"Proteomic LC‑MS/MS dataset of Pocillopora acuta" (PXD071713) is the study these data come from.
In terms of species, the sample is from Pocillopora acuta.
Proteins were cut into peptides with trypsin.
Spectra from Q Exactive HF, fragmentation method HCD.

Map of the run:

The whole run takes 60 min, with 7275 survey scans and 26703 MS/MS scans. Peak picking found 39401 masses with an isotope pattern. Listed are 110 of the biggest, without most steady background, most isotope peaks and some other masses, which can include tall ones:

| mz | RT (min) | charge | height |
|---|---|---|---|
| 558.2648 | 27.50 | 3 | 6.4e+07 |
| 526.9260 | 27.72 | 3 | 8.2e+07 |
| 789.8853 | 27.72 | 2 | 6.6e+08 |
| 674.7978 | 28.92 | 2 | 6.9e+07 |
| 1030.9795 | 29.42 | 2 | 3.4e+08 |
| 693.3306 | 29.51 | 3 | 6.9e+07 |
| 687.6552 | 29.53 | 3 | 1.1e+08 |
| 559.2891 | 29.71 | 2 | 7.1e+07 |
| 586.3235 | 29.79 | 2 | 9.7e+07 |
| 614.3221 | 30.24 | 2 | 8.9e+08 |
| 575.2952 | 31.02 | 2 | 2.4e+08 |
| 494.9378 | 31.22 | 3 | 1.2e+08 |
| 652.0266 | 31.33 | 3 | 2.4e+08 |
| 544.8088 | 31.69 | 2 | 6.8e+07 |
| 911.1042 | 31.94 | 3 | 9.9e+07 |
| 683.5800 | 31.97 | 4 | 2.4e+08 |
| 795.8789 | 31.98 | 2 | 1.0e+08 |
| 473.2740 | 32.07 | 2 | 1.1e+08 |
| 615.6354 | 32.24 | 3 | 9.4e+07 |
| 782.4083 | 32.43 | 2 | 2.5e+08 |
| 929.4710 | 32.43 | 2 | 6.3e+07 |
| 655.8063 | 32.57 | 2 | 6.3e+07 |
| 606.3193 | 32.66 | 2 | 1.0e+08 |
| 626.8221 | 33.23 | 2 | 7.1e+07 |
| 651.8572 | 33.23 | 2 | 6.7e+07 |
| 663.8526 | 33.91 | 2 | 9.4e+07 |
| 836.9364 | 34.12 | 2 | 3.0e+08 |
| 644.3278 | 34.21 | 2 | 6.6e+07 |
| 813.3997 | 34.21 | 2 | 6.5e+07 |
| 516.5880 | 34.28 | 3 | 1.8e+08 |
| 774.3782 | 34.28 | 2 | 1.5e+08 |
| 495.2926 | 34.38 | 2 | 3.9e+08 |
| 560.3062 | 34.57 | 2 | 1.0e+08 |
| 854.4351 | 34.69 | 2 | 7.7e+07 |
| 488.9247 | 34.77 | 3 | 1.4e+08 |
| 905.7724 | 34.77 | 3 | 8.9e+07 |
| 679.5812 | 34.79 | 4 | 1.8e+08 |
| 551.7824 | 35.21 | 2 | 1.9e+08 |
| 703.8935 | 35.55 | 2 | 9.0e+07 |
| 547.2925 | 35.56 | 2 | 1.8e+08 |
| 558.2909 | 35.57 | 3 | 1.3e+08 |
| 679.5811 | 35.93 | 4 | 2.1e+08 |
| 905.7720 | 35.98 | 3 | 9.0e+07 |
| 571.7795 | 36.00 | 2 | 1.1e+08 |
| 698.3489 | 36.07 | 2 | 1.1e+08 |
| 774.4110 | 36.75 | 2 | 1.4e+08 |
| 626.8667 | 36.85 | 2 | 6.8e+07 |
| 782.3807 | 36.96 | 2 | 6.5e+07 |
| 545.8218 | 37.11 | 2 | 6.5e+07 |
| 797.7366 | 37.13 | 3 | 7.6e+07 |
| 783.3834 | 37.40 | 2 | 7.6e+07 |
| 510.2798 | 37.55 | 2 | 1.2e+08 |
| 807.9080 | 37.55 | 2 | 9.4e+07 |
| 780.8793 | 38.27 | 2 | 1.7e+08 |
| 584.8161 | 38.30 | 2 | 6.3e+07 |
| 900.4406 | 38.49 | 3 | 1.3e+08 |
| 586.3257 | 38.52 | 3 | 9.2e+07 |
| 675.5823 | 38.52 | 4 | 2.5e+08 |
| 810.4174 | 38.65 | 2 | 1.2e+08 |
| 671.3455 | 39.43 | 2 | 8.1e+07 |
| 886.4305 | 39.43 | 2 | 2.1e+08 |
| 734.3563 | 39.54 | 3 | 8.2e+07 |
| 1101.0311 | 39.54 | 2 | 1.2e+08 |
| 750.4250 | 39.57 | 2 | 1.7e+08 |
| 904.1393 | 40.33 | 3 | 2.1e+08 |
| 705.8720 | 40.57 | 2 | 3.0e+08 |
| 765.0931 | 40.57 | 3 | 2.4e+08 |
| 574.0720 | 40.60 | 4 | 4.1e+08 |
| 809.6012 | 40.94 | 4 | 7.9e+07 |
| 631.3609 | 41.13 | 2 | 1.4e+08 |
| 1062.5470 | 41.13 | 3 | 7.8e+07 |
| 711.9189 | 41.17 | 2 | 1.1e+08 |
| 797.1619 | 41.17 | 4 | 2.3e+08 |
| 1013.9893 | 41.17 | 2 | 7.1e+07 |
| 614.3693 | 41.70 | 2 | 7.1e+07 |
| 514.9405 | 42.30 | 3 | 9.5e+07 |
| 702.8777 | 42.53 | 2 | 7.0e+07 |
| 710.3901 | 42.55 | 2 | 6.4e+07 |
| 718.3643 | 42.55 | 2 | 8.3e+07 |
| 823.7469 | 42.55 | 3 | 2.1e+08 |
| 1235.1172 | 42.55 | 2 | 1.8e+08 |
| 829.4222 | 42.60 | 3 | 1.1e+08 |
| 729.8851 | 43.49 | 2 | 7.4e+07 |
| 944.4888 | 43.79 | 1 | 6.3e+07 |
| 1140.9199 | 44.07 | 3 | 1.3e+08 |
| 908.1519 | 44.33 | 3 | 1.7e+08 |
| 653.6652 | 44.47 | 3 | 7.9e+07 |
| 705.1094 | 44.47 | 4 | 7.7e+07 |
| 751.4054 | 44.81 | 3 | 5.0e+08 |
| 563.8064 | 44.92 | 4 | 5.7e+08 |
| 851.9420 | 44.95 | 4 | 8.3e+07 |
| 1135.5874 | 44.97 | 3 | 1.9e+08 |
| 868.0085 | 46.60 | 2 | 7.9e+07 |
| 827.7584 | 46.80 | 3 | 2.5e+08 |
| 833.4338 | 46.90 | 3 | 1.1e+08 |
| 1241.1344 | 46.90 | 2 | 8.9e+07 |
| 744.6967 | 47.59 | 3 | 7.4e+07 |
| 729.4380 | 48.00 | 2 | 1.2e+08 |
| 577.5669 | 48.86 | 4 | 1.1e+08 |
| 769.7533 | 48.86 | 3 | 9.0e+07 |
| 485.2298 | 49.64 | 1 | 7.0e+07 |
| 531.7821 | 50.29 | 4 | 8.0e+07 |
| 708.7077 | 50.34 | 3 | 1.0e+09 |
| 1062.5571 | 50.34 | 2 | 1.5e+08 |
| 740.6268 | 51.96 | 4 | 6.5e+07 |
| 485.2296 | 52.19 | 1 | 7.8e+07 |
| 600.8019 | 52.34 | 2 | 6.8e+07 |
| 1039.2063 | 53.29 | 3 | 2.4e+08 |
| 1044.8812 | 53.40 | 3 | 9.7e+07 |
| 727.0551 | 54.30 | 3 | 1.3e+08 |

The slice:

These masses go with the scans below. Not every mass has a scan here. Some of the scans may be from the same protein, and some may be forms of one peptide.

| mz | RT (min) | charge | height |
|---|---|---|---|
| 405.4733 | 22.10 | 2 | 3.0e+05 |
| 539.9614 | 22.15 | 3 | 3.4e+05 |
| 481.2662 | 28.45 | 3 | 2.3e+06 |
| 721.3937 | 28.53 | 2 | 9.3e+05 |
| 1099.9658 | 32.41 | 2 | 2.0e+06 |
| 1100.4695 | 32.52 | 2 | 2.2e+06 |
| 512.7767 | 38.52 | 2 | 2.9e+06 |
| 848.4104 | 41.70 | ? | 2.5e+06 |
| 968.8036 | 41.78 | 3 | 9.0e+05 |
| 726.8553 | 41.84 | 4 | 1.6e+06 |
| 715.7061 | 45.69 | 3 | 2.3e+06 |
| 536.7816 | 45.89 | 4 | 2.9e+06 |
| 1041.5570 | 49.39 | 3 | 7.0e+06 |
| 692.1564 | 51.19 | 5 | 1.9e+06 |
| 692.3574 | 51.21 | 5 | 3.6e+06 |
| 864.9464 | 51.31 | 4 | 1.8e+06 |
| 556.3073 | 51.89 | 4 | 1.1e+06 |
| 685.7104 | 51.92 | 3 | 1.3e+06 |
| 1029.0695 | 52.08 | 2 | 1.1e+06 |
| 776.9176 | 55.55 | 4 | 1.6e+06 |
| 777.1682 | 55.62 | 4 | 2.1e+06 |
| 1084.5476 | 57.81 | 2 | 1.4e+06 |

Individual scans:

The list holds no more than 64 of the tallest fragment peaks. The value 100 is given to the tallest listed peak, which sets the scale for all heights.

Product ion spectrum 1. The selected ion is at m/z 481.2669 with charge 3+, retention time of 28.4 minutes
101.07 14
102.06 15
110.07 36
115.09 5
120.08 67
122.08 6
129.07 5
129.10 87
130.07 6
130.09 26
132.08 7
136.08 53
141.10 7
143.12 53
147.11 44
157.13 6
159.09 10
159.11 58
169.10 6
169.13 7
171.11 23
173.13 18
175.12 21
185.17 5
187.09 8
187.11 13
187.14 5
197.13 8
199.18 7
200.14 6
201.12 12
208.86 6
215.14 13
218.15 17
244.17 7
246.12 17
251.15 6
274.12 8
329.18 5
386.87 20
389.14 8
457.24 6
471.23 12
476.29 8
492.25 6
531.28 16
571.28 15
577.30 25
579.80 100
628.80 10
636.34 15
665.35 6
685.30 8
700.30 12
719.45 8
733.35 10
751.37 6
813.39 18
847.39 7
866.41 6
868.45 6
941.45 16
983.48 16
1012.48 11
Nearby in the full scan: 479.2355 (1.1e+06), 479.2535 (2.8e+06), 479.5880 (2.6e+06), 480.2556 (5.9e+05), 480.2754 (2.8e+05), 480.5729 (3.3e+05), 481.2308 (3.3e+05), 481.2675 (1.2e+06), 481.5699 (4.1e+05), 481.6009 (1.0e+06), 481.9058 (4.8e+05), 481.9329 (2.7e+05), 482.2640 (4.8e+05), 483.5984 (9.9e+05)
Fragment ions:
101.07,imm. Q
102.06,imm. E
129.10,y1-18
130.09,y1-17
143.12,a2
147.11,y1
171.11,b2
200.14,y2-18
201.12,y2-17
218.15,y2
329.18,y3-17
386.87,y10^3+
531.28,y9^2+
579.80,y10^2+
636.34,y11^2+
700.30,internal PAMRDE
Shortlist:
1) GIIPAMRDEIQAK 99%
Source protein: a variant or close relative of EF-hand domain-containing protein (pdam_00002938, A0A3M6U901, Pocillopora damicornis)
Probable co-eluting peptide: SVSWDYKPEGFK (3+), giving b2 187.11, y5 577.30, b7 866.41, y7 868.45, y8 983.48

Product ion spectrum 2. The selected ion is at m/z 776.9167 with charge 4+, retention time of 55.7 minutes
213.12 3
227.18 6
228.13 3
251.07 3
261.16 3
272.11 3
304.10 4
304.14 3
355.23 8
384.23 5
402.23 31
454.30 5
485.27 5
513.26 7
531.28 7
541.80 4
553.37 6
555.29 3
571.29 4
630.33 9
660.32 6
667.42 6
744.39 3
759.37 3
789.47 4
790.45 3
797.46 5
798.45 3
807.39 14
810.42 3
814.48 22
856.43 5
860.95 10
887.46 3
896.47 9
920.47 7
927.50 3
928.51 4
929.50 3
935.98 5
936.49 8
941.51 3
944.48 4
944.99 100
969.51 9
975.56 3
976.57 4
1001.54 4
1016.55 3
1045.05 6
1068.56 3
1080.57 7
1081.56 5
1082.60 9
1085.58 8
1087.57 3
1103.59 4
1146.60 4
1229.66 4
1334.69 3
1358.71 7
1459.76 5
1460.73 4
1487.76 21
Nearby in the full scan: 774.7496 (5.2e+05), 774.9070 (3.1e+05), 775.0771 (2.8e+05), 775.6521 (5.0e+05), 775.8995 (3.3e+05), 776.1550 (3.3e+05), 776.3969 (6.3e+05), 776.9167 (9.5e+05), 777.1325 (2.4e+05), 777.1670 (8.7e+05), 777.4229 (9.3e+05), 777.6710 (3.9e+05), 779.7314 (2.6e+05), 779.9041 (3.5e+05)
Fragment ions:
227.18,b2
228.13,internal QV
261.16,internal IF
355.23,b3
384.23,y4-18
402.23,y4
454.30,b4
513.26,y5-18
531.28,y5
553.37,b5
555.29,internal PATER
630.33,y17^3+
660.32,y6
667.42,b6
797.46,b7-17
807.39,y7
810.42,y14^2+
814.48,b7
860.95,y15^2+
887.46,y16-18^2+
896.47,y16^2+
920.47,y8
927.50,b8-18
928.51,b8-17
935.98,y17-18^2+
936.49,y17-17^2+
944.99,y17^2+
1001.54,y18^2+
1016.55,b9
1045.05,y19^2+
1080.57,y20^2+
1085.58,b10-18
1103.59,b10
1334.69,y12
1487.76,y27-17^2+
Shortlist:
1) LLQVVNFMASLPATERPFGIIFEEPTGK 99%
Source protein: EF-hand domain-containing protein (pdam_00002938, A0A3M6U901, Pocillopora damicornis)

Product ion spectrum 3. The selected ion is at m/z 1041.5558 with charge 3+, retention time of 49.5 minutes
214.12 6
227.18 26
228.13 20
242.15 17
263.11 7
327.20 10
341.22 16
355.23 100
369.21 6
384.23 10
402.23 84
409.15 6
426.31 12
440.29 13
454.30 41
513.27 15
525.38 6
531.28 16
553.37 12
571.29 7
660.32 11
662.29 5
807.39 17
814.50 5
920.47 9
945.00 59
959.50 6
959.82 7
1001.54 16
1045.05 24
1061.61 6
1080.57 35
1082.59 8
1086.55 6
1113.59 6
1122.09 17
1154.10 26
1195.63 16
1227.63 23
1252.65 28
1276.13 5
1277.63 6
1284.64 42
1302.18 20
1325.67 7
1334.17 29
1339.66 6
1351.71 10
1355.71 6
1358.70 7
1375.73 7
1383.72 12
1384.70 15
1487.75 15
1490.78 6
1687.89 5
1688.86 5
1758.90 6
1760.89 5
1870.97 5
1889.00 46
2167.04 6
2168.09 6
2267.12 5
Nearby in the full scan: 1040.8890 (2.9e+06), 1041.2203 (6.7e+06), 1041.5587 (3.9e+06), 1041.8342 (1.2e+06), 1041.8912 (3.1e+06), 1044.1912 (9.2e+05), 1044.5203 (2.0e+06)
Fragment ions:
214.12,internal VN
227.18,b2
228.13,internal QV
242.15,internal LQ
327.20,internal QVV
341.22,internal LQV
355.23,b3
369.21,internal ASLP
384.23,y4-18
402.23,y4
409.15,internal NFM[+15.9949]
426.31,a4
440.29,internal LQVV
454.30,b4
513.27,y5-18
525.38,a5
531.28,y5
553.37,b5
660.32,y6
807.39,y7
920.47,y8
945.00,y17^2+
1001.54,y18^2+
1045.05,y19^2+
1080.57,y20^2+
1122.09,y21-64^2+
1154.10,y21^2+
1195.63,y22-64^2+
1227.63,y22^2+
1252.65,y23-64^2+
1276.13,y23-17^2+
1284.64,y23^2+
1302.18,y24-64^2+
1325.67,y24-17^2+
1334.17,y24^2+
1351.71,b24-17^2+
1383.72,y25^2+
1870.97,y17-18
1889.00,y17
Shortlist:
1) LLQVVNFM[+15.9949]ASLPATERPFGIIFEEPTGK via the M+2 peak 99%
Source protein: EF-hand domain-containing protein (pdam_00002938, A0A3M6U901, Pocillopora damicornis)

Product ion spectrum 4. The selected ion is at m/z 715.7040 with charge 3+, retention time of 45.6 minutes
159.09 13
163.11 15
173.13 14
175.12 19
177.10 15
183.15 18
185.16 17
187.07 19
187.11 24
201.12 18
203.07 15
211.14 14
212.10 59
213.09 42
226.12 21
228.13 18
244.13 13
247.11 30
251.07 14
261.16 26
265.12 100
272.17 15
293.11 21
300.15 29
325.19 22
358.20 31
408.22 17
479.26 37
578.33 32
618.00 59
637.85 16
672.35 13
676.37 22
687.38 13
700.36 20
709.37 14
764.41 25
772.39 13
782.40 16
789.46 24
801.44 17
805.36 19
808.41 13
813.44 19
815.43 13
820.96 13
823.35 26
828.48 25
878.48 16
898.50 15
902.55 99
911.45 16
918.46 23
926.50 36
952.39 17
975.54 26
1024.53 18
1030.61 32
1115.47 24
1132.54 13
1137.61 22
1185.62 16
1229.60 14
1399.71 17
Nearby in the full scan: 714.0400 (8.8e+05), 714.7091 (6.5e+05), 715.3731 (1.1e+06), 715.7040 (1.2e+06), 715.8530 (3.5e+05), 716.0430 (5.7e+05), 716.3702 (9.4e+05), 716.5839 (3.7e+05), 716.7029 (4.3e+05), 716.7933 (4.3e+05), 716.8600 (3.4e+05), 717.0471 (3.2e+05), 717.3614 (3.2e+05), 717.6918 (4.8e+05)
Fragment ions:
244.13,y2-17
261.16,y2
265.12,a2
293.11,b2
325.19,internal PNI
358.20,y6^2+
408.22,y3
479.26,y4
578.33,y5
618.00,y16^3+
700.36,y12^2+
709.37,prec-18^3+
764.41,y13^2+
820.96,y14^2+
828.48,y7
926.50,y16^2+
1185.62,y10
1399.71,y12
Shortlist:
1) EYPNIKDVDELLHVAFNK via the M+1 peak 98%
Source protein: EF-hand domain-containing protein (pdam_00002938, A0A3M6U901, Pocillopora damicornis)

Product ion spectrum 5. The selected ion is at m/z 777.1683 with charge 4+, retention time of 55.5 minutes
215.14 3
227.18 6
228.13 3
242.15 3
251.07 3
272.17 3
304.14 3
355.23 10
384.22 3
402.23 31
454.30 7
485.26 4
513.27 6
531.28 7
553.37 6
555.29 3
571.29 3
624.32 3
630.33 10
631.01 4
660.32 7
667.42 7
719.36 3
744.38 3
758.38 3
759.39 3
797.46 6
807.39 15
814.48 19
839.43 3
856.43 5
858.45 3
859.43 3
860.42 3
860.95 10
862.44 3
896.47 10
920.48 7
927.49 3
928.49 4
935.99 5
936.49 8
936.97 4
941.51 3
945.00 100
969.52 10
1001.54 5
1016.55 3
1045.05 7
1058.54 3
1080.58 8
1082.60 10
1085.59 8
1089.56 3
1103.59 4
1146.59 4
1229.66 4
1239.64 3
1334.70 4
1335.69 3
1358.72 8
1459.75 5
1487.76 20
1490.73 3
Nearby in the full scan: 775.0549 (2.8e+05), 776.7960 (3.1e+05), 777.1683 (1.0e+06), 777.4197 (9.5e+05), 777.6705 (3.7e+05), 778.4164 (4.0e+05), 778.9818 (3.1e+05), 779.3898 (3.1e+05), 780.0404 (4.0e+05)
Fragment ions:
227.18,b2
228.13,internal QV
242.15,internal LQ
355.23,b3
384.22,y4-18
402.23,y4
454.30,b4
513.27,y5-18
531.28,y5
553.37,b5
555.29,internal PATER
630.33,y17^3+
660.32,y6
667.42,b6
797.46,b7-17
807.39,y7
814.48,b7
860.95,y15^2+
896.47,y16^2+
920.48,y8
928.49,b8-17
935.99,y17-18^2+
936.49,y17-17^2+
945.00,y17^2+
1001.54,y18^2+
1016.55,b9
1045.05,y19^2+
1080.58,y20^2+
1085.59,b10-18
1103.59,b10
1334.70,y12
1487.76,y27-17^2+
Shortlist:
1) LLQVVNFMASLPATERPFGIIFEEPTGK via the M+1 peak 99%
Source protein: EF-hand domain-containing protein (pdam_00002938, A0A3M6U901, Pocillopora damicornis)

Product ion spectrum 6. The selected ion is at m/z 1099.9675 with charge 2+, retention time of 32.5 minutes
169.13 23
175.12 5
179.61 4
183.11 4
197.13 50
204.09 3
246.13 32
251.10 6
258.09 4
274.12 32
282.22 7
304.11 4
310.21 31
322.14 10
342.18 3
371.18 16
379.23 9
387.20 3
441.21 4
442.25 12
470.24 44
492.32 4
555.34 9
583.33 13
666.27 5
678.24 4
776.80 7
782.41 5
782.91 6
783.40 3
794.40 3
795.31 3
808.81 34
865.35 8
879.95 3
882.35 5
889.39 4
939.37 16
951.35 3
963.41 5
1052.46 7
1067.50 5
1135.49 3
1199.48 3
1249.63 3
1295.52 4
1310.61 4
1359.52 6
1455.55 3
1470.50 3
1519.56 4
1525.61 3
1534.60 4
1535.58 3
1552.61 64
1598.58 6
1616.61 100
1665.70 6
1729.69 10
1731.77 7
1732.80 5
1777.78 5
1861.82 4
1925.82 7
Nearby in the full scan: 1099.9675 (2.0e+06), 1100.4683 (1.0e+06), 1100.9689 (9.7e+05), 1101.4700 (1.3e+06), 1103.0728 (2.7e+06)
Fragment ions:
169.13,internal PV-28
197.13,internal PV
246.13,a2
258.09,internal PC[+57.0215]
274.12,b2
310.21,internal LPV
371.18,b3
442.25,a4
470.24,b4
555.34,a5
583.33,b5
666.27,y5
678.24,internal PC[+57.0215]C[+57.0215]M[+15.9949]L
776.80,y13-64^2+
808.81,y13^2+
865.35,y14^2+
882.35,y7
939.37,y8
963.41,y16^2+
1052.46,y9
1135.49,y10-64
1199.48,y10
1295.52,y11-64
1359.52,y11
1455.55,y12-64
1519.56,y12
1552.61,y13-64
1598.58,y13-18
1616.61,y13
1665.70,y14-64
1729.69,y14
1861.82,y16-64
1925.82,y16
Shortlist:
1) C[+57.0215]LPVIPC[+57.0215]C[+57.0215]M[+15.9949]LGSETC[+57.0215]EEK 99%
Source protein: WAP domain-containing protein (pdam_00017919, A0A3M6TDJ4, Pocillopora damicornis)

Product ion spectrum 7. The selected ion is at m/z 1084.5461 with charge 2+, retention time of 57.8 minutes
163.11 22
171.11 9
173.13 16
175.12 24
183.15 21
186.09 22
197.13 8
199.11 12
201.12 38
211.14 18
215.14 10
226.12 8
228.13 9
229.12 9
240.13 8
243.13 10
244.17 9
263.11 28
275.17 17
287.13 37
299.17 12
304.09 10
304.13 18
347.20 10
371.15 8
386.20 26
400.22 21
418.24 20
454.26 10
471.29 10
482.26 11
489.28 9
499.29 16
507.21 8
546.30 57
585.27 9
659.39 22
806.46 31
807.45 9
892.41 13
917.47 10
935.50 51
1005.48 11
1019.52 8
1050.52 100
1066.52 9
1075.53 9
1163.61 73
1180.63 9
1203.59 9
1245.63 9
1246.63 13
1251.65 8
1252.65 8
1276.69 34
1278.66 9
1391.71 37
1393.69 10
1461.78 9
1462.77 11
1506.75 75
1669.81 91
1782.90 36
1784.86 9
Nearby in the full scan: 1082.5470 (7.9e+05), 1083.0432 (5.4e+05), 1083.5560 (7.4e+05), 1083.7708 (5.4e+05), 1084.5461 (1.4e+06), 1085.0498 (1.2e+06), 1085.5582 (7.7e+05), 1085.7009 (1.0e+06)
Fragment ions:
171.11,internal IG
173.13,a2
175.12,y1
186.09,internal GQ
201.12,b2
229.12,internal DL
240.13,b3-18
287.13,internal TGQ
299.17,internal GQL
347.20,y3
386.20,b4
400.22,internal TGQL
418.24,y4
471.29,a5
482.26,b5-17
489.28,y5
499.29,b5
507.21,internal LYDD
546.30,y6
659.39,y7
806.46,y8
892.41,b8
935.50,y9
1005.48,b9
1050.52,y10
1075.53,prec-18^2+
1163.61,y11
1276.69,y12
1391.71,y13
1506.75,y14
1669.81,y15
1782.90,y16
Shortlist:
1) VTGQLYDDLIDEFIGAATAR 99%
Source protein: Malic enzyme (pdam_00007308, A0A3M6V1K2, Pocillopora damicornis)

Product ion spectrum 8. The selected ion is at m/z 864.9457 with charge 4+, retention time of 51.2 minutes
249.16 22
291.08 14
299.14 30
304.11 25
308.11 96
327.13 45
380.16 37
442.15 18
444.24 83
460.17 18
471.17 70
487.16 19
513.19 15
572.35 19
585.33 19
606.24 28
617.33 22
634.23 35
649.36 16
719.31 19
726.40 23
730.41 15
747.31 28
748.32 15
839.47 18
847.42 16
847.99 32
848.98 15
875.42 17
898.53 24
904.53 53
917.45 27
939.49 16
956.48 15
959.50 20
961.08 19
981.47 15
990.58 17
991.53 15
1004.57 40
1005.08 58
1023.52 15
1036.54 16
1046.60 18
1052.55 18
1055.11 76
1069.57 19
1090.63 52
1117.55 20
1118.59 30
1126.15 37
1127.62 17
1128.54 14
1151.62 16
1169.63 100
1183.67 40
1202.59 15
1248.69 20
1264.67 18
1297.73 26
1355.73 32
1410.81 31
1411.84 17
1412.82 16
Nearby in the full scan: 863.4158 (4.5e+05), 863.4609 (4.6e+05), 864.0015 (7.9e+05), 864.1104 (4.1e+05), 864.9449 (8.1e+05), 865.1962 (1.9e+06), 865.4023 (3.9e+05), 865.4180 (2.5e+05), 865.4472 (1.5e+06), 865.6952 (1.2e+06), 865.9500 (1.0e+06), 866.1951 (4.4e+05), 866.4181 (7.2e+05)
Fragment ions:
299.14,internal YY-28
308.11,b2
327.13,internal YY
444.24,y4
471.17,b3
487.16,internal C[+57.0215]YY
572.35,y5
585.33,y10^2+
606.24,a4
634.23,b4
649.36,y11^2+
726.40,internal PLSYHK
747.31,b5
839.47,y15-17^2+
847.99,y15^2+
904.53,y16^2+
959.50,y8
961.08,y17^2+
1004.57,y18^2+
1005.08,y18^2+ iso1
1046.60,y19-17^2+
1055.11,y19^2+
1090.63,y20^2+
1126.15,y21^2+
1151.62,y10-18
1169.63,y10
1183.67,y22^2+
1297.73,y11
1355.73,y26^2+
1410.81,y12
Shortlist:
1) FC[+57.0215]YYIGGTEDAATSILNAVLKPLSYHKPAEK 99%
Source protein: Mesencephalic astrocyte-derived neurotrophic factor homolog (PMEA_00004725, A0AAU9WGD2, Pocillopora meandrina)

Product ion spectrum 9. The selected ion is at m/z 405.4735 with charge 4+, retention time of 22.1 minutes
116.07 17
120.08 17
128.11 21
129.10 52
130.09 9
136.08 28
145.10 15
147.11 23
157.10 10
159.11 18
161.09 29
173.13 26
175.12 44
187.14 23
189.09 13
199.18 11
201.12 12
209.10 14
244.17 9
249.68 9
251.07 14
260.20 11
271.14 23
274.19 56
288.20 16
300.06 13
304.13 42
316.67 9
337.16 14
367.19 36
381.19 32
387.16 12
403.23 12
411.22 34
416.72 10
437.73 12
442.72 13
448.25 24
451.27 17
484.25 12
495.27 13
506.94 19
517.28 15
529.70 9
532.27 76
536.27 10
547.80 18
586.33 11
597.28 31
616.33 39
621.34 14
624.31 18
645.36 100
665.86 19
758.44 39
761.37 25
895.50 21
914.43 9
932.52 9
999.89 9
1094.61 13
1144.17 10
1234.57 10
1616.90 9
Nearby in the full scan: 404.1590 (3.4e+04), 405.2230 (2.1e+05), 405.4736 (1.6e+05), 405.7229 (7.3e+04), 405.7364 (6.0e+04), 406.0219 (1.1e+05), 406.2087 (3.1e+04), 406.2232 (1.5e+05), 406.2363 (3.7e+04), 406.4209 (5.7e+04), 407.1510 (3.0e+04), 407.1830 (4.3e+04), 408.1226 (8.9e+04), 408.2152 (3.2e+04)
Fragment ions:
161.09,internal TS-28
173.13,a2
175.12,y1
189.09,internal TS
201.12,b2
209.10,internal HA
274.19,y2
337.16,internal HAQ
403.23,y3
411.22,y10^3+
448.25,y7^2+
506.94,y13^3+
532.27,y4
547.80,y9^2+
616.33,y10^2+
645.36,y5
665.86,y11^2+
758.44,y6
895.50,y7
1094.61,y9
Shortlist:
1) VTSVHAQHLIEEVR via the M+1 peak 99%
Source protein: EF-hand domain-containing protein (pdam_00002938, A0A3M6U901, Pocillopora damicornis)

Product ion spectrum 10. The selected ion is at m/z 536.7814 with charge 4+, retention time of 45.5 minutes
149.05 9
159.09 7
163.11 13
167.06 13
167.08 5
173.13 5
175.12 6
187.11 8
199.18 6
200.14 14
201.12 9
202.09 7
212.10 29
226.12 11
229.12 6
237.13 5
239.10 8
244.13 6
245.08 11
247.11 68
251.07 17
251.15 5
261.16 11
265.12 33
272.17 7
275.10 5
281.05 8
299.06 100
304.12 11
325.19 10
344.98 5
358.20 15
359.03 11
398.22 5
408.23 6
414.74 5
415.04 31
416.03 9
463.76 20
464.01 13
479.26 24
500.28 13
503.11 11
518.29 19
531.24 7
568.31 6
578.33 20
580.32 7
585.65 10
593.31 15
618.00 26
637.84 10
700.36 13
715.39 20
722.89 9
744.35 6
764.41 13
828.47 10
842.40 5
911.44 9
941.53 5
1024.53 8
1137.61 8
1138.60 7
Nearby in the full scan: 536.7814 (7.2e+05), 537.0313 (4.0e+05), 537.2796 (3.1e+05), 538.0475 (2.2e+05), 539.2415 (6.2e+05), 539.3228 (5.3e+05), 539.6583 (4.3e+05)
Fragment ions:
244.13,y2-17
261.16,y2
265.12,a2
275.10,b2-18
325.19,internal PNI
358.20,y6^2+
408.23,y3
414.74,y7^2+
463.76,y16^4+
464.01,y16^4+ iso1
479.26,y4
568.31,internal PNIKD
578.33,y5
585.65,y15^3+
593.31,y10^2+
618.00,y16^3+
700.36,y12^2+
715.39,y6
764.41,y13^2+
828.47,y7
842.40,b7-18
Shortlist:
1) EYPNIKDVDELLHVAFNK 99%
Source protein: EF-hand domain-containing protein (pdam_00002938, A0A3M6U901, Pocillopora damicornis)

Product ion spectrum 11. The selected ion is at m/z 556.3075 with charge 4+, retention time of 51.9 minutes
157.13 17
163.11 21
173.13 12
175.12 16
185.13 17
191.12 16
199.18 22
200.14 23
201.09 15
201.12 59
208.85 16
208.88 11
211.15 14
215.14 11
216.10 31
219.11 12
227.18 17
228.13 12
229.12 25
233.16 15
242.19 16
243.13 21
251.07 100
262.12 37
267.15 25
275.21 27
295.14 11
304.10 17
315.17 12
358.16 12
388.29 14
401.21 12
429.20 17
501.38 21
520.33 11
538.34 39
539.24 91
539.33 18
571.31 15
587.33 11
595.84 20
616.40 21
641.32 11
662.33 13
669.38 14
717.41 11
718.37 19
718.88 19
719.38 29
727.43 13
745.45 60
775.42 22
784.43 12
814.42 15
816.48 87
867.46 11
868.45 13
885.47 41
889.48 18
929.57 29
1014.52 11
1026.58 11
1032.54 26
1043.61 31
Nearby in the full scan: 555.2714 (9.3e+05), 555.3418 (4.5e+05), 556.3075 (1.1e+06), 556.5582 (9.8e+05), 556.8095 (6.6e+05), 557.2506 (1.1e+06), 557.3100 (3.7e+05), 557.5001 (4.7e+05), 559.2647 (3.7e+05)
Fragment ions: -
Shortlist: none found

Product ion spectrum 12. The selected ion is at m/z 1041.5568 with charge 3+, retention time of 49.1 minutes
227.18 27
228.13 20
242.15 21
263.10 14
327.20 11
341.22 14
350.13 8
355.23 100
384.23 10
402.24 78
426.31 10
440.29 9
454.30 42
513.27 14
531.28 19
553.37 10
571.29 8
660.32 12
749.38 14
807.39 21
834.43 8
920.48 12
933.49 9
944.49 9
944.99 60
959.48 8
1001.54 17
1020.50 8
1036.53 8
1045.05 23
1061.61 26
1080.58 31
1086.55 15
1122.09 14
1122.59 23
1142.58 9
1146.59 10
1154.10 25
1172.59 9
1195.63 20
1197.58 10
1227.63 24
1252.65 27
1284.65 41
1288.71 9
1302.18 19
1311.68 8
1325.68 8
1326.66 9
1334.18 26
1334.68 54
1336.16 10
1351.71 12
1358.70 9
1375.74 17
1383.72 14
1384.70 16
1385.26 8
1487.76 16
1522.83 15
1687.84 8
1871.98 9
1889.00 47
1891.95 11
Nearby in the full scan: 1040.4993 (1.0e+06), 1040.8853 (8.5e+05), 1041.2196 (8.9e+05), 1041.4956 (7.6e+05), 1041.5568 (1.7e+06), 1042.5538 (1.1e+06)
Fragment ions:
227.18,b2
228.13,internal QV
242.15,internal LQ
327.20,internal QVV
341.22,internal LQV
355.23,b3
384.23,y4-18
402.24,y4
426.31,a4
440.29,internal LQVV
454.30,b4
513.27,y5-18
531.28,y5
553.37,b5
660.32,y6
807.39,y7
920.48,y8
944.49,b8-17
944.99,y17^2+
1001.54,y18^2+
1036.53,y19-17^2+
1045.05,y19^2+
1080.58,y20^2+
1122.09,y21-64^2+
1122.59,y21-64^2+ iso1
1154.10,y21^2+
1195.63,y22-64^2+
1227.63,y22^2+
1252.65,y23-64^2+
1284.65,y23^2+
1302.18,y24-64^2+
1325.68,y24-17^2+
1334.18,y24^2+
1334.68,y12
1351.71,b24-17^2+
1383.72,y25^2+
1871.98,y17-17
1889.00,y17
Shortlist:
1) LLQVVNFM[+15.9949]ASLPATERPFGIIFEEPTGK via the M+2 peak 99%
Source protein: EF-hand domain-containing protein (pdam_00002938, A0A3M6U901, Pocillopora damicornis)

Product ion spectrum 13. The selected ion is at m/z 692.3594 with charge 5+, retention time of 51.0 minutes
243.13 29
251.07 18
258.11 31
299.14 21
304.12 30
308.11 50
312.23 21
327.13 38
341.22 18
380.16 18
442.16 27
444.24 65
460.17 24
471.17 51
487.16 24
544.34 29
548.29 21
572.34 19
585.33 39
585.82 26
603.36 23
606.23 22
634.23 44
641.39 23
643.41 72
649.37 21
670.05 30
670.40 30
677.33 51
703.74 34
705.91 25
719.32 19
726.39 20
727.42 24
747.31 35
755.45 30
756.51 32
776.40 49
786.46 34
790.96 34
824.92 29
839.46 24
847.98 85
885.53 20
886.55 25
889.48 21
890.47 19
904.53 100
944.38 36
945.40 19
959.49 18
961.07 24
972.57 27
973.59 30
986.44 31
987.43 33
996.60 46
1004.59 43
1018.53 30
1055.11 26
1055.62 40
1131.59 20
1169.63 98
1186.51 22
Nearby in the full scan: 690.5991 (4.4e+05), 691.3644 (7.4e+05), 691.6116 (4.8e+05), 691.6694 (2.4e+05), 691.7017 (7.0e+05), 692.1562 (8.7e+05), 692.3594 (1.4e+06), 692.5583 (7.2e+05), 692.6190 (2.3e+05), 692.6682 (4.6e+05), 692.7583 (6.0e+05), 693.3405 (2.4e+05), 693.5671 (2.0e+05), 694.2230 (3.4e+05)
Fragment ions:
258.11,internal DAA
299.14,internal YY-28
308.11,b2
327.13,internal YY
341.22,internal ILN
444.24,y4
471.17,b3
487.16,internal C[+57.0215]YY
572.34,y5
585.33,y10^2+
603.36,y16^3+
634.23,b4
649.37,y11^2+
670.05,y18^3+
703.74,y19^3+
705.91,y12^2+
719.32,a5
726.39,internal PLSYHK
727.42,y20^3+
747.31,b5
755.45,y13^2+
790.96,y14^2+
839.46,y15-17^2+
847.98,y15^2+
904.53,y16^2+
944.38,b8-18
959.49,y8
961.07,y17^2+
1004.59,y18^2+
1055.11,y19^2+
1055.62,y19^2+ iso1
1169.63,y10
Shortlist:
1) FC[+57.0215]YYIGGTEDAATSILNAVLKPLSYHKPAEK via the M+1 peak 99%
Source protein: Mesencephalic astrocyte-derived neurotrophic factor homolog (PMEA_00004725, A0AAU9WGD2, Pocillopora meandrina)

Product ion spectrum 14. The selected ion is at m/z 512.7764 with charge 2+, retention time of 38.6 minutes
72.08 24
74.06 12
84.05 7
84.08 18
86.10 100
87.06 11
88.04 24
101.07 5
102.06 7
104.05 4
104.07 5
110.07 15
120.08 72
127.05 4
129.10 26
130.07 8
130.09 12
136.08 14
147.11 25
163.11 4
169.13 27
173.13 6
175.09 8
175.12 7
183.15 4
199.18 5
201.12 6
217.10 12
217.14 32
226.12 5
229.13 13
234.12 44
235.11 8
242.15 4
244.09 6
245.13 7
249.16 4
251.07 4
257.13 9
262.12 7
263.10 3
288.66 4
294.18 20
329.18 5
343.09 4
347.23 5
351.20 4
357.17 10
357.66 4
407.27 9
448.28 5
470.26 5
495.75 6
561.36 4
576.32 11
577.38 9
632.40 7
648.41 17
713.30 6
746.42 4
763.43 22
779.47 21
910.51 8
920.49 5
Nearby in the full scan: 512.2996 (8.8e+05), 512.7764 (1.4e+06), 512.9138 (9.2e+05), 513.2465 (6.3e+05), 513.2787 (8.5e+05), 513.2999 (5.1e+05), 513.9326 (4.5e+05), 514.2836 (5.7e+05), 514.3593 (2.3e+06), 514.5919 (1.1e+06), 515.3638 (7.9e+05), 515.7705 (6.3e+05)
Fragment ions:
84.08,imm. K-17
86.10,imm. L/I
87.06,a1
88.04,imm. D
120.08,imm. F
129.10,y1-18
130.09,y1-17
147.11,y1
234.12,a2
242.15,internal AGL
244.09,internal DAG
262.12,b2
263.10,internal FD
294.18,y2
407.27,y3
648.41,y6
746.42,y7-17
763.43,y7
910.51,y8
Shortlist:
1) NFDAGLLFK 99%
Source protein: Uncharacterized protein (PMEA_00035301, A0AAU9WAD4, Pocillopora meandrina)
Probable co-eluting peptide: IMFALTSIK (2+), giving b2 245.13, y3 347.23, y4 448.28, y5 561.36, y6 632.40, y7 779.47

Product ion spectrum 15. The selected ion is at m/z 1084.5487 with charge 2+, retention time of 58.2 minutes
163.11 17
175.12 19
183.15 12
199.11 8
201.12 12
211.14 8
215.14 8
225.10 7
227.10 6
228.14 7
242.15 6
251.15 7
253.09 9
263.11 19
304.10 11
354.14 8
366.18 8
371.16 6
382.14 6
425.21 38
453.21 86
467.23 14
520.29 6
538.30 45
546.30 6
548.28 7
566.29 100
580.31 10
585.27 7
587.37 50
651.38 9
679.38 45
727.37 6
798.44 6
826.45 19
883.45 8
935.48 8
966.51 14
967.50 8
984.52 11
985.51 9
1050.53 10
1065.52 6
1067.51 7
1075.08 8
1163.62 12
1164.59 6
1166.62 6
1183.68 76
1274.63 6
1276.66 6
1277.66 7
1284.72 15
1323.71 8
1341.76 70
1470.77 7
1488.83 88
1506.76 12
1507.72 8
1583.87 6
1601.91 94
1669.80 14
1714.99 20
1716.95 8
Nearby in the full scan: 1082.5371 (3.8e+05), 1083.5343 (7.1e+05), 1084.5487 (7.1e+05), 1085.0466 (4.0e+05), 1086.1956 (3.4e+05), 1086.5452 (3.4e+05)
Same precursor as scan 7 and at about the same time. The peaks in common include scan 7's b2, y1, y6, y9, y10, y11, y14 and y15.
Fragment ions:
175.12,y1
201.12,b2
546.30,y6
883.45,y16-17^2+
935.48,y9
1050.53,y10
1163.62,y11
1506.76,y14
1669.80,y15
Shortlist:
1) VTGQLYDDLIDEFIGAATAR 90%
Source protein: Malic enzyme (pdam_00007308, A0A3M6V1K2, Pocillopora damicornis)

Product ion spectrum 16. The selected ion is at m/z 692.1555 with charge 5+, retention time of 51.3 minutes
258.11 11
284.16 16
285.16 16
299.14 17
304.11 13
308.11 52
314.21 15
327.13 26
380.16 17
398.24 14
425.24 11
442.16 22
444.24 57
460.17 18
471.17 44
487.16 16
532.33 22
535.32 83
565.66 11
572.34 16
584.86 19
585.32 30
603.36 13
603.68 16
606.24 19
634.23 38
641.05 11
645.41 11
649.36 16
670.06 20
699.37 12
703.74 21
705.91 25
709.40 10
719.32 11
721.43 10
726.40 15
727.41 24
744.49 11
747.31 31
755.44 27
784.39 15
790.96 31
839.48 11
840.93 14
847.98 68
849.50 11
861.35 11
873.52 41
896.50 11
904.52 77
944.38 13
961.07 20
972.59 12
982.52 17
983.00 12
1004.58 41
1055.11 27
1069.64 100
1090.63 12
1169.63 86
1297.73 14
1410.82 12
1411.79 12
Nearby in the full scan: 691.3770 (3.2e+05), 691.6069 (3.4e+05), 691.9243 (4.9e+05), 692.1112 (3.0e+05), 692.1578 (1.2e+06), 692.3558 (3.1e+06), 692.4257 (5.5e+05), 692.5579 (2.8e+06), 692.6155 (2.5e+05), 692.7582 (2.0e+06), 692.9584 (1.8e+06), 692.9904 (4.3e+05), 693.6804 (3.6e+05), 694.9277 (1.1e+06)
Same neutral mass as scan 8, at another charge and at about the same time. Recurring here: that scan's y11^2+, y12, y15^2+, y16^2+, y17^2+, y18^2+, y19^2+ and y20^2+.
Fragment ions:
258.11,internal DAA
285.16,internal NAV
299.14,internal YY-28
308.11,b2
314.21,internal SIL
327.13,internal YY
398.24,internal LNAV
444.24,y4
471.17,b3
487.16,internal C[+57.0215]YY
565.66,y15^3+
572.34,y5
585.32,y10^2+
603.36,y16^3+
606.24,a4
634.23,b4
641.05,y17^3+
649.36,y11^2+
670.06,y18^3+
703.74,y19^3+
705.91,y12^2+
709.40,y6
719.32,a5
726.40,internal PLSYHK
727.41,y20^3+
747.31,b5
755.44,y13^2+
790.96,y14^2+
839.48,y15-17^2+
847.98,y15^2+
861.35,b7
904.52,y16^2+
961.07,y17^2+
1004.58,y18^2+
1055.11,y19^2+
1090.63,y20^2+
1169.63,y10
1297.73,y11
1410.82,y12
Shortlist:
1) FC[+57.0215]YYIGGTEDAATSILNAVLKPLSYHKPAEK 99%
Source protein: Mesencephalic astrocyte-derived neurotrophic factor homolog (PMEA_00004725, A0AAU9WGD2, Pocillopora meandrina)

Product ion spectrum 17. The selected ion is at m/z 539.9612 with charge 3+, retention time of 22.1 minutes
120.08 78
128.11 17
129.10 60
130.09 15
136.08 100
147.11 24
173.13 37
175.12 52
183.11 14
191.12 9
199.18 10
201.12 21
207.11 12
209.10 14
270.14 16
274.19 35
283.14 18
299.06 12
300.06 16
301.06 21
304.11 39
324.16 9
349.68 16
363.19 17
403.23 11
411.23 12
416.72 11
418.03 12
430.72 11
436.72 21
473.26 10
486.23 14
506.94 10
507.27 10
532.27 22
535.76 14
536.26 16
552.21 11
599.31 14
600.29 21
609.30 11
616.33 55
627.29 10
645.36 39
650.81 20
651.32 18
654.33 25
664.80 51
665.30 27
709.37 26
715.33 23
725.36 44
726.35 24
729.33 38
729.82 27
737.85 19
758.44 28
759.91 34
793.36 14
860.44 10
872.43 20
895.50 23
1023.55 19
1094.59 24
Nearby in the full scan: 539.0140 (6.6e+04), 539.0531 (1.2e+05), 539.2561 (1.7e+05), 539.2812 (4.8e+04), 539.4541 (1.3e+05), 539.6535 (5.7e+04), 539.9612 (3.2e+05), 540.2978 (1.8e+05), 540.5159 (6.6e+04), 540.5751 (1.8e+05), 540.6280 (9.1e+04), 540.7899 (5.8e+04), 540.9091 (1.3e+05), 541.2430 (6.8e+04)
Fragment ions:
173.13,a2
175.12,y1
183.11,b2-18
201.12,b2
270.14,b3-18
274.19,y2
324.16,internal SVH
403.23,y3
430.72,b8^2+
506.94,y13^3+
507.27,y13^3+ iso1
532.27,y4
616.33,y10^2+
645.36,y5
709.37,y12^2+
758.44,y6
759.91,y13^2+
860.44,b8
895.50,y7
1023.55,y8
1094.59,y9
Shortlist:
1) VTSVHAQHLIEEVR 99%
Source protein: EF-hand domain-containing protein (pdam_00002938, A0A3M6U901, Pocillopora damicornis)

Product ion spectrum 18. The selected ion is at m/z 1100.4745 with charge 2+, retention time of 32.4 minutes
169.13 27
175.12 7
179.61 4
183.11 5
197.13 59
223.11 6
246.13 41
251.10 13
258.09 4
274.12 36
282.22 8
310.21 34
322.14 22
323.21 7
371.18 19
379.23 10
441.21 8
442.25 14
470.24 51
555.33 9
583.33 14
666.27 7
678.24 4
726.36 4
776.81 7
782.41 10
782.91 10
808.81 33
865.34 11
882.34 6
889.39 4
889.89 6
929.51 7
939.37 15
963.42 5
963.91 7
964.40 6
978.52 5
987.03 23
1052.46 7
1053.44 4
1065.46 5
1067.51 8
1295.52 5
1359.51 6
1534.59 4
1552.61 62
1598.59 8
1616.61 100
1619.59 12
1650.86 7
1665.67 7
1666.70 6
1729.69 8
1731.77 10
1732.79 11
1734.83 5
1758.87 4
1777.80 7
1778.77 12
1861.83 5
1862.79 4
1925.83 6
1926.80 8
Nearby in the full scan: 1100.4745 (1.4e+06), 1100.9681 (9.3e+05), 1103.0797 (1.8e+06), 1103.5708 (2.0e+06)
Fragment ions:
169.13,internal PV-28
197.13,internal PV
246.13,a2
258.09,internal PC[+57.0215]
274.12,b2
310.21,internal LPV
371.18,b3
442.25,a4
470.24,b4
555.33,a5
583.33,b5
666.27,y5
678.24,internal PC[+57.0215]C[+57.0215]M[+15.9949]L
776.81,y13-64^2+
808.81,y13^2+
865.34,y14^2+
882.34,y7
939.37,y8
963.42,y16^2+
963.91,y16^2+ iso1
1052.46,y9
1295.52,y11-64
1359.51,y11
1552.61,y13-64
1598.59,y13-18
1616.61,y13
1729.69,y14
1925.83,y16
Shortlist:
1) C[+57.0215]LPVIPC[+57.0215]C[+57.0215]M[+15.9949]LGSETC[+57.0215]EEK via the M+1 peak 99%
Source protein: WAP domain-containing protein (pdam_00017919, A0A3M6TDJ4, Pocillopora damicornis)

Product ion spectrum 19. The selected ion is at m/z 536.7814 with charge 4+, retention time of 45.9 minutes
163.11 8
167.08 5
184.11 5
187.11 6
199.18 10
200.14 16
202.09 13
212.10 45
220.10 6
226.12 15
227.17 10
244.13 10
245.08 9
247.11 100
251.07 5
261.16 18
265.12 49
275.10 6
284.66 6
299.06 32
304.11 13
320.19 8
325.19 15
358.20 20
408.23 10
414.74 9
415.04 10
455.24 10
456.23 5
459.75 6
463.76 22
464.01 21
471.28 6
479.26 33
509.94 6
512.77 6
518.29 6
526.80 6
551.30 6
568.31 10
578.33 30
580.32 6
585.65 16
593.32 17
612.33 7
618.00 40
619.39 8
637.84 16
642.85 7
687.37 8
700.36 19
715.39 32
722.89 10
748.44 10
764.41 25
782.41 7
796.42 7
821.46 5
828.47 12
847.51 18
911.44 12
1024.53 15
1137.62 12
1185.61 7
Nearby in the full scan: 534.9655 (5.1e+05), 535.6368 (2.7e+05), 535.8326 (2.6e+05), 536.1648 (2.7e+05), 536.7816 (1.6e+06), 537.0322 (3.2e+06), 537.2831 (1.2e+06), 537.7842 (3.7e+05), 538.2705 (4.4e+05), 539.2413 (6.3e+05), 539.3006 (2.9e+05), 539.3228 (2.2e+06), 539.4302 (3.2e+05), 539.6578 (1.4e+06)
Same precursor as scan 10 and at about the same time. Recurring here: that scan's y7, y7^2+, y10^2+, y12^2+, y13^2+, y15^3+, y16^3+ and y16^4+.
Fragment ions:
244.13,y2-17
261.16,y2
265.12,a2
275.10,b2-18
325.19,internal PNI
358.20,y6^2+
408.23,y3
414.74,y7^2+
455.24,internal HVAF
463.76,y16^4+
464.01,y16^4+ iso1
479.26,y4
509.94,y13^3+
526.80,y9-18^2+
568.31,internal PNIKD
578.33,y5
585.65,y15^3+
593.32,y10^2+
618.00,y16^3+
642.85,y11^2+
700.36,y12^2+
715.39,y6
764.41,y13^2+
828.47,y7
Shortlist:
1) EYPNIKDVDELLHVAFNK 99%
Source protein: EF-hand domain-containing protein (pdam_00002938, A0A3M6U901, Pocillopora damicornis)

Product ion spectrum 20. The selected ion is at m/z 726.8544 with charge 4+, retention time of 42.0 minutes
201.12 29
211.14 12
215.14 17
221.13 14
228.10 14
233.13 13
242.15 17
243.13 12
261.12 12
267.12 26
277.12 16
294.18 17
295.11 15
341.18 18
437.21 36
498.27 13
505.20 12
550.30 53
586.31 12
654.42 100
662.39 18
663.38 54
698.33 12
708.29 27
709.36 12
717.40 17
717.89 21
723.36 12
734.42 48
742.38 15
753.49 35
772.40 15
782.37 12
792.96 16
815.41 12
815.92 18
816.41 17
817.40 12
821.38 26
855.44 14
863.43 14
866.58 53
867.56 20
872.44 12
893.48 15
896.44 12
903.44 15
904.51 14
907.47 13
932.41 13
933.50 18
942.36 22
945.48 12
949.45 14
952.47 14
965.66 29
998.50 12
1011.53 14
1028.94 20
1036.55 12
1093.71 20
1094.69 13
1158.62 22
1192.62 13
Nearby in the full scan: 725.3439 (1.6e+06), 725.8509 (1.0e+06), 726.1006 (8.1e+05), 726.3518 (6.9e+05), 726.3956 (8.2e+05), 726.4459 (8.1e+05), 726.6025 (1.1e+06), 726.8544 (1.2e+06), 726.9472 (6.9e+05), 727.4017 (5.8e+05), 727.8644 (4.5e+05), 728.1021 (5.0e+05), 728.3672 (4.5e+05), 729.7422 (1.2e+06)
Fragment ions:
233.13,a2
242.15,internal AGI
261.12,b2
437.21,y3
505.20,b4
550.30,y4
663.38,y5
717.40,y6-17
734.42,y6
782.37,b13-18^2+
863.43,y15-18^2+
904.51,y8
1028.94,b18^2+
Shortlist:
1) M[+15.9949]LEDLSGNRKEEYMSEAGIALLFDR via the M+1 peak 85%
2) something else 15%
Source protein: EF-hand domain-containing protein (pdam_00002938, A0A3M6U901, Pocillopora damicornis)

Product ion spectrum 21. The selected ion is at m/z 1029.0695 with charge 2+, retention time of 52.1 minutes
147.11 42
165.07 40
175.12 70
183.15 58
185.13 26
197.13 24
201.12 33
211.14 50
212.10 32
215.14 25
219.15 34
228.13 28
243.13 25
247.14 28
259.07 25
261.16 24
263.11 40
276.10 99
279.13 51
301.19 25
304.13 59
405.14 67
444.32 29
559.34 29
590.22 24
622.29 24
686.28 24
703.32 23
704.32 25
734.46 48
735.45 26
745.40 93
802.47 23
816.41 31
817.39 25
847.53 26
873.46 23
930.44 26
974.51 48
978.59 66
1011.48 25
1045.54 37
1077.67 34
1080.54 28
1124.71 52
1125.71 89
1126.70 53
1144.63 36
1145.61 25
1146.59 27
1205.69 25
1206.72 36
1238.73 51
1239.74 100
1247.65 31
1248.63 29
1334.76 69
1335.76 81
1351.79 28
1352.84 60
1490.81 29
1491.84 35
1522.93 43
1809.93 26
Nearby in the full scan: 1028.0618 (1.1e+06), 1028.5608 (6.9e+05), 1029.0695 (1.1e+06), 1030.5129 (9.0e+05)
Fragment ions:
147.11,y1
212.10,b2-64
259.07,b2-17
276.10,b2
405.14,b3
444.32,y4
559.34,y5
590.22,b5
686.28,b6-17
703.32,b6
704.32,b6 iso1
930.44,b8
1124.71,y10
1125.71,y10 iso1
1238.73,y11
1239.74,y11 iso1
Shortlist:
1) M[+15.9949]QEQGLINPIIEIDLAIK via the M+3 peak 99%
Source protein: EF-hand domain-containing protein (pdam_00002938, A0A3M6U901, Pocillopora damicornis)

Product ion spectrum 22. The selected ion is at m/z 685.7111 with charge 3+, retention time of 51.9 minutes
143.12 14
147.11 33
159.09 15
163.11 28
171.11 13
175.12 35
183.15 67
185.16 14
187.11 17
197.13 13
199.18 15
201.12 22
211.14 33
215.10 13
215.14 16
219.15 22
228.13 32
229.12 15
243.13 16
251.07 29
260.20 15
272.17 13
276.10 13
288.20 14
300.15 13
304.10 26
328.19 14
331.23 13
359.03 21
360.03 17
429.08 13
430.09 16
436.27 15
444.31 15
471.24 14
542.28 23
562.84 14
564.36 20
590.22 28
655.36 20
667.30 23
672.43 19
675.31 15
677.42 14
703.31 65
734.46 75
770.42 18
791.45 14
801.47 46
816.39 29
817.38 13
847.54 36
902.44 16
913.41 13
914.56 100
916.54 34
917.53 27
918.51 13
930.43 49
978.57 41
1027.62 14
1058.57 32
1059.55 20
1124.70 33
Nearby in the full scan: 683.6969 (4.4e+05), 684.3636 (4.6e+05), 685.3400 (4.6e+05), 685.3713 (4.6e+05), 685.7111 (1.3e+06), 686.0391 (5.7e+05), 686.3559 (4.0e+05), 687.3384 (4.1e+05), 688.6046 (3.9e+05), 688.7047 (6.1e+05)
Fragment ions:
147.11,y1
260.20,y2
276.10,b2
300.15,internal DLA
331.23,y3
444.31,y4
471.24,internal IEID
562.84,y10^2+
590.22,b5
672.43,y6
675.31,a6
703.31,b6
801.47,y7
816.39,b7
902.44,a8
913.41,b8-17
914.56,y8
930.43,b8
1027.62,y9
1124.70,y10
Shortlist:
1) M[+15.9949]QEQGLINPIIEIDLAIK via the M+1 peak 99%
Source protein: EF-hand domain-containing protein (pdam_00002938, A0A3M6U901, Pocillopora damicornis)

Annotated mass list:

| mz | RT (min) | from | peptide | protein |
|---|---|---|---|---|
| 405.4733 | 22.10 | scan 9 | VTSVHAQHLIEEVR via the M+1 peak | EF-hand domain-containing protein (A0A3M6U901) |
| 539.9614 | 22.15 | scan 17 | VTSVHAQHLIEEVR | EF-hand domain-containing protein (A0A3M6U901) |
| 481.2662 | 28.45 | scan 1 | GIIPAMRDEIQAK | a variant or close relative of EF-hand domain-containing protein (A0A3M6U901) |
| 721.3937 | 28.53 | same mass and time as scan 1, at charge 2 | GIIPAMRDEIQAK | a variant or close relative of EF-hand domain-containing protein (A0A3M6U901) |
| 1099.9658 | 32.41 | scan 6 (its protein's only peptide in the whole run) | C[+57.0215]LPVIPC[+57.0215]C[+57.0215]M[+15.9949]LGSETC[+57.0215]EEK | WAP domain-containing protein (A0A3M6TDJ4) (rests on one peptide) |
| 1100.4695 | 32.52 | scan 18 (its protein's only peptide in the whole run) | C[+57.0215]LPVIPC[+57.0215]C[+57.0215]M[+15.9949]LGSETC[+57.0215]EEK via the M+1 peak | WAP domain-containing protein (A0A3M6TDJ4) (rests on one peptide) |
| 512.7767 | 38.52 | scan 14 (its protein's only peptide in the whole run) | NFDAGLLFK | Uncharacterized protein (A0AAU9WAD4) (rests on one peptide) |
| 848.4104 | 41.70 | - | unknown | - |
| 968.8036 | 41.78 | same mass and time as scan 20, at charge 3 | M[+15.9949]LEDLSGNRKEEYMSEAGIALLFDR via the M+1 peak | EF-hand domain-containing protein (A0A3M6U901) |
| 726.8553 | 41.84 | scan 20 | M[+15.9949]LEDLSGNRKEEYMSEAGIALLFDR via the M+1 peak | EF-hand domain-containing protein (A0A3M6U901) |
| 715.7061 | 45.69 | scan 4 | EYPNIKDVDELLHVAFNK via the M+1 peak | EF-hand domain-containing protein (A0A3M6U901) |
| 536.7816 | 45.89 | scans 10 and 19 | EYPNIKDVDELLHVAFNK | EF-hand domain-containing protein (A0A3M6U901) |
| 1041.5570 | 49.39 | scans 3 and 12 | LLQVVNFM[+15.9949]ASLPATERPFGIIFEEPTGK via the M+2 peak | EF-hand domain-containing protein (A0A3M6U901) |
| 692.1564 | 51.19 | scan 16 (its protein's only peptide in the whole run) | FC[+57.0215]YYIGGTEDAATSILNAVLKPLSYHKPAEK | Mesencephalic astrocyte-derived neurotrophic factor homolog (A0AAU9WGD2) (rests on one peptide) |
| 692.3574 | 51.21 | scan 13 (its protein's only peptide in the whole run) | FC[+57.0215]YYIGGTEDAATSILNAVLKPLSYHKPAEK via the M+1 peak | Mesencephalic astrocyte-derived neurotrophic factor homolog (A0AAU9WGD2) (rests on one peptide) |
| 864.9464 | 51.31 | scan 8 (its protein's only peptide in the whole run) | FC[+57.0215]YYIGGTEDAATSILNAVLKPLSYHKPAEK | Mesencephalic astrocyte-derived neurotrophic factor homolog (A0AAU9WGD2) (rests on one peptide) |
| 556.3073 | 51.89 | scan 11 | unknown | - |
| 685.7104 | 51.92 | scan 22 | M[+15.9949]QEQGLINPIIEIDLAIK via the M+1 peak | EF-hand domain-containing protein (A0A3M6U901) |
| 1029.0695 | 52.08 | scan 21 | M[+15.9949]QEQGLINPIIEIDLAIK via the M+3 peak | EF-hand domain-containing protein (A0A3M6U901) |
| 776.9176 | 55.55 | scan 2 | LLQVVNFMASLPATERPFGIIFEEPTGK | EF-hand domain-containing protein (A0A3M6U901) |
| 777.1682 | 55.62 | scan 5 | LLQVVNFMASLPATERPFGIIFEEPTGK via the M+1 peak | EF-hand domain-containing protein (A0A3M6U901) |
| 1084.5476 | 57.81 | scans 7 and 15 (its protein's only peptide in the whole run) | VTGQLYDDLIDEFIGAATAR | Malic enzyme (A0A3M6V1K2) (rests on one peptide) |

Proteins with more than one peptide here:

- Scans 1, 2, 3, 4, 5, 9, 10, 12, 17, 19, 20, 21 and 22: 6 peptides of EF-hand domain-containing protein (pdam_00002938, A0A3M6U901, Pocillopora damicornis) or of its close relatives.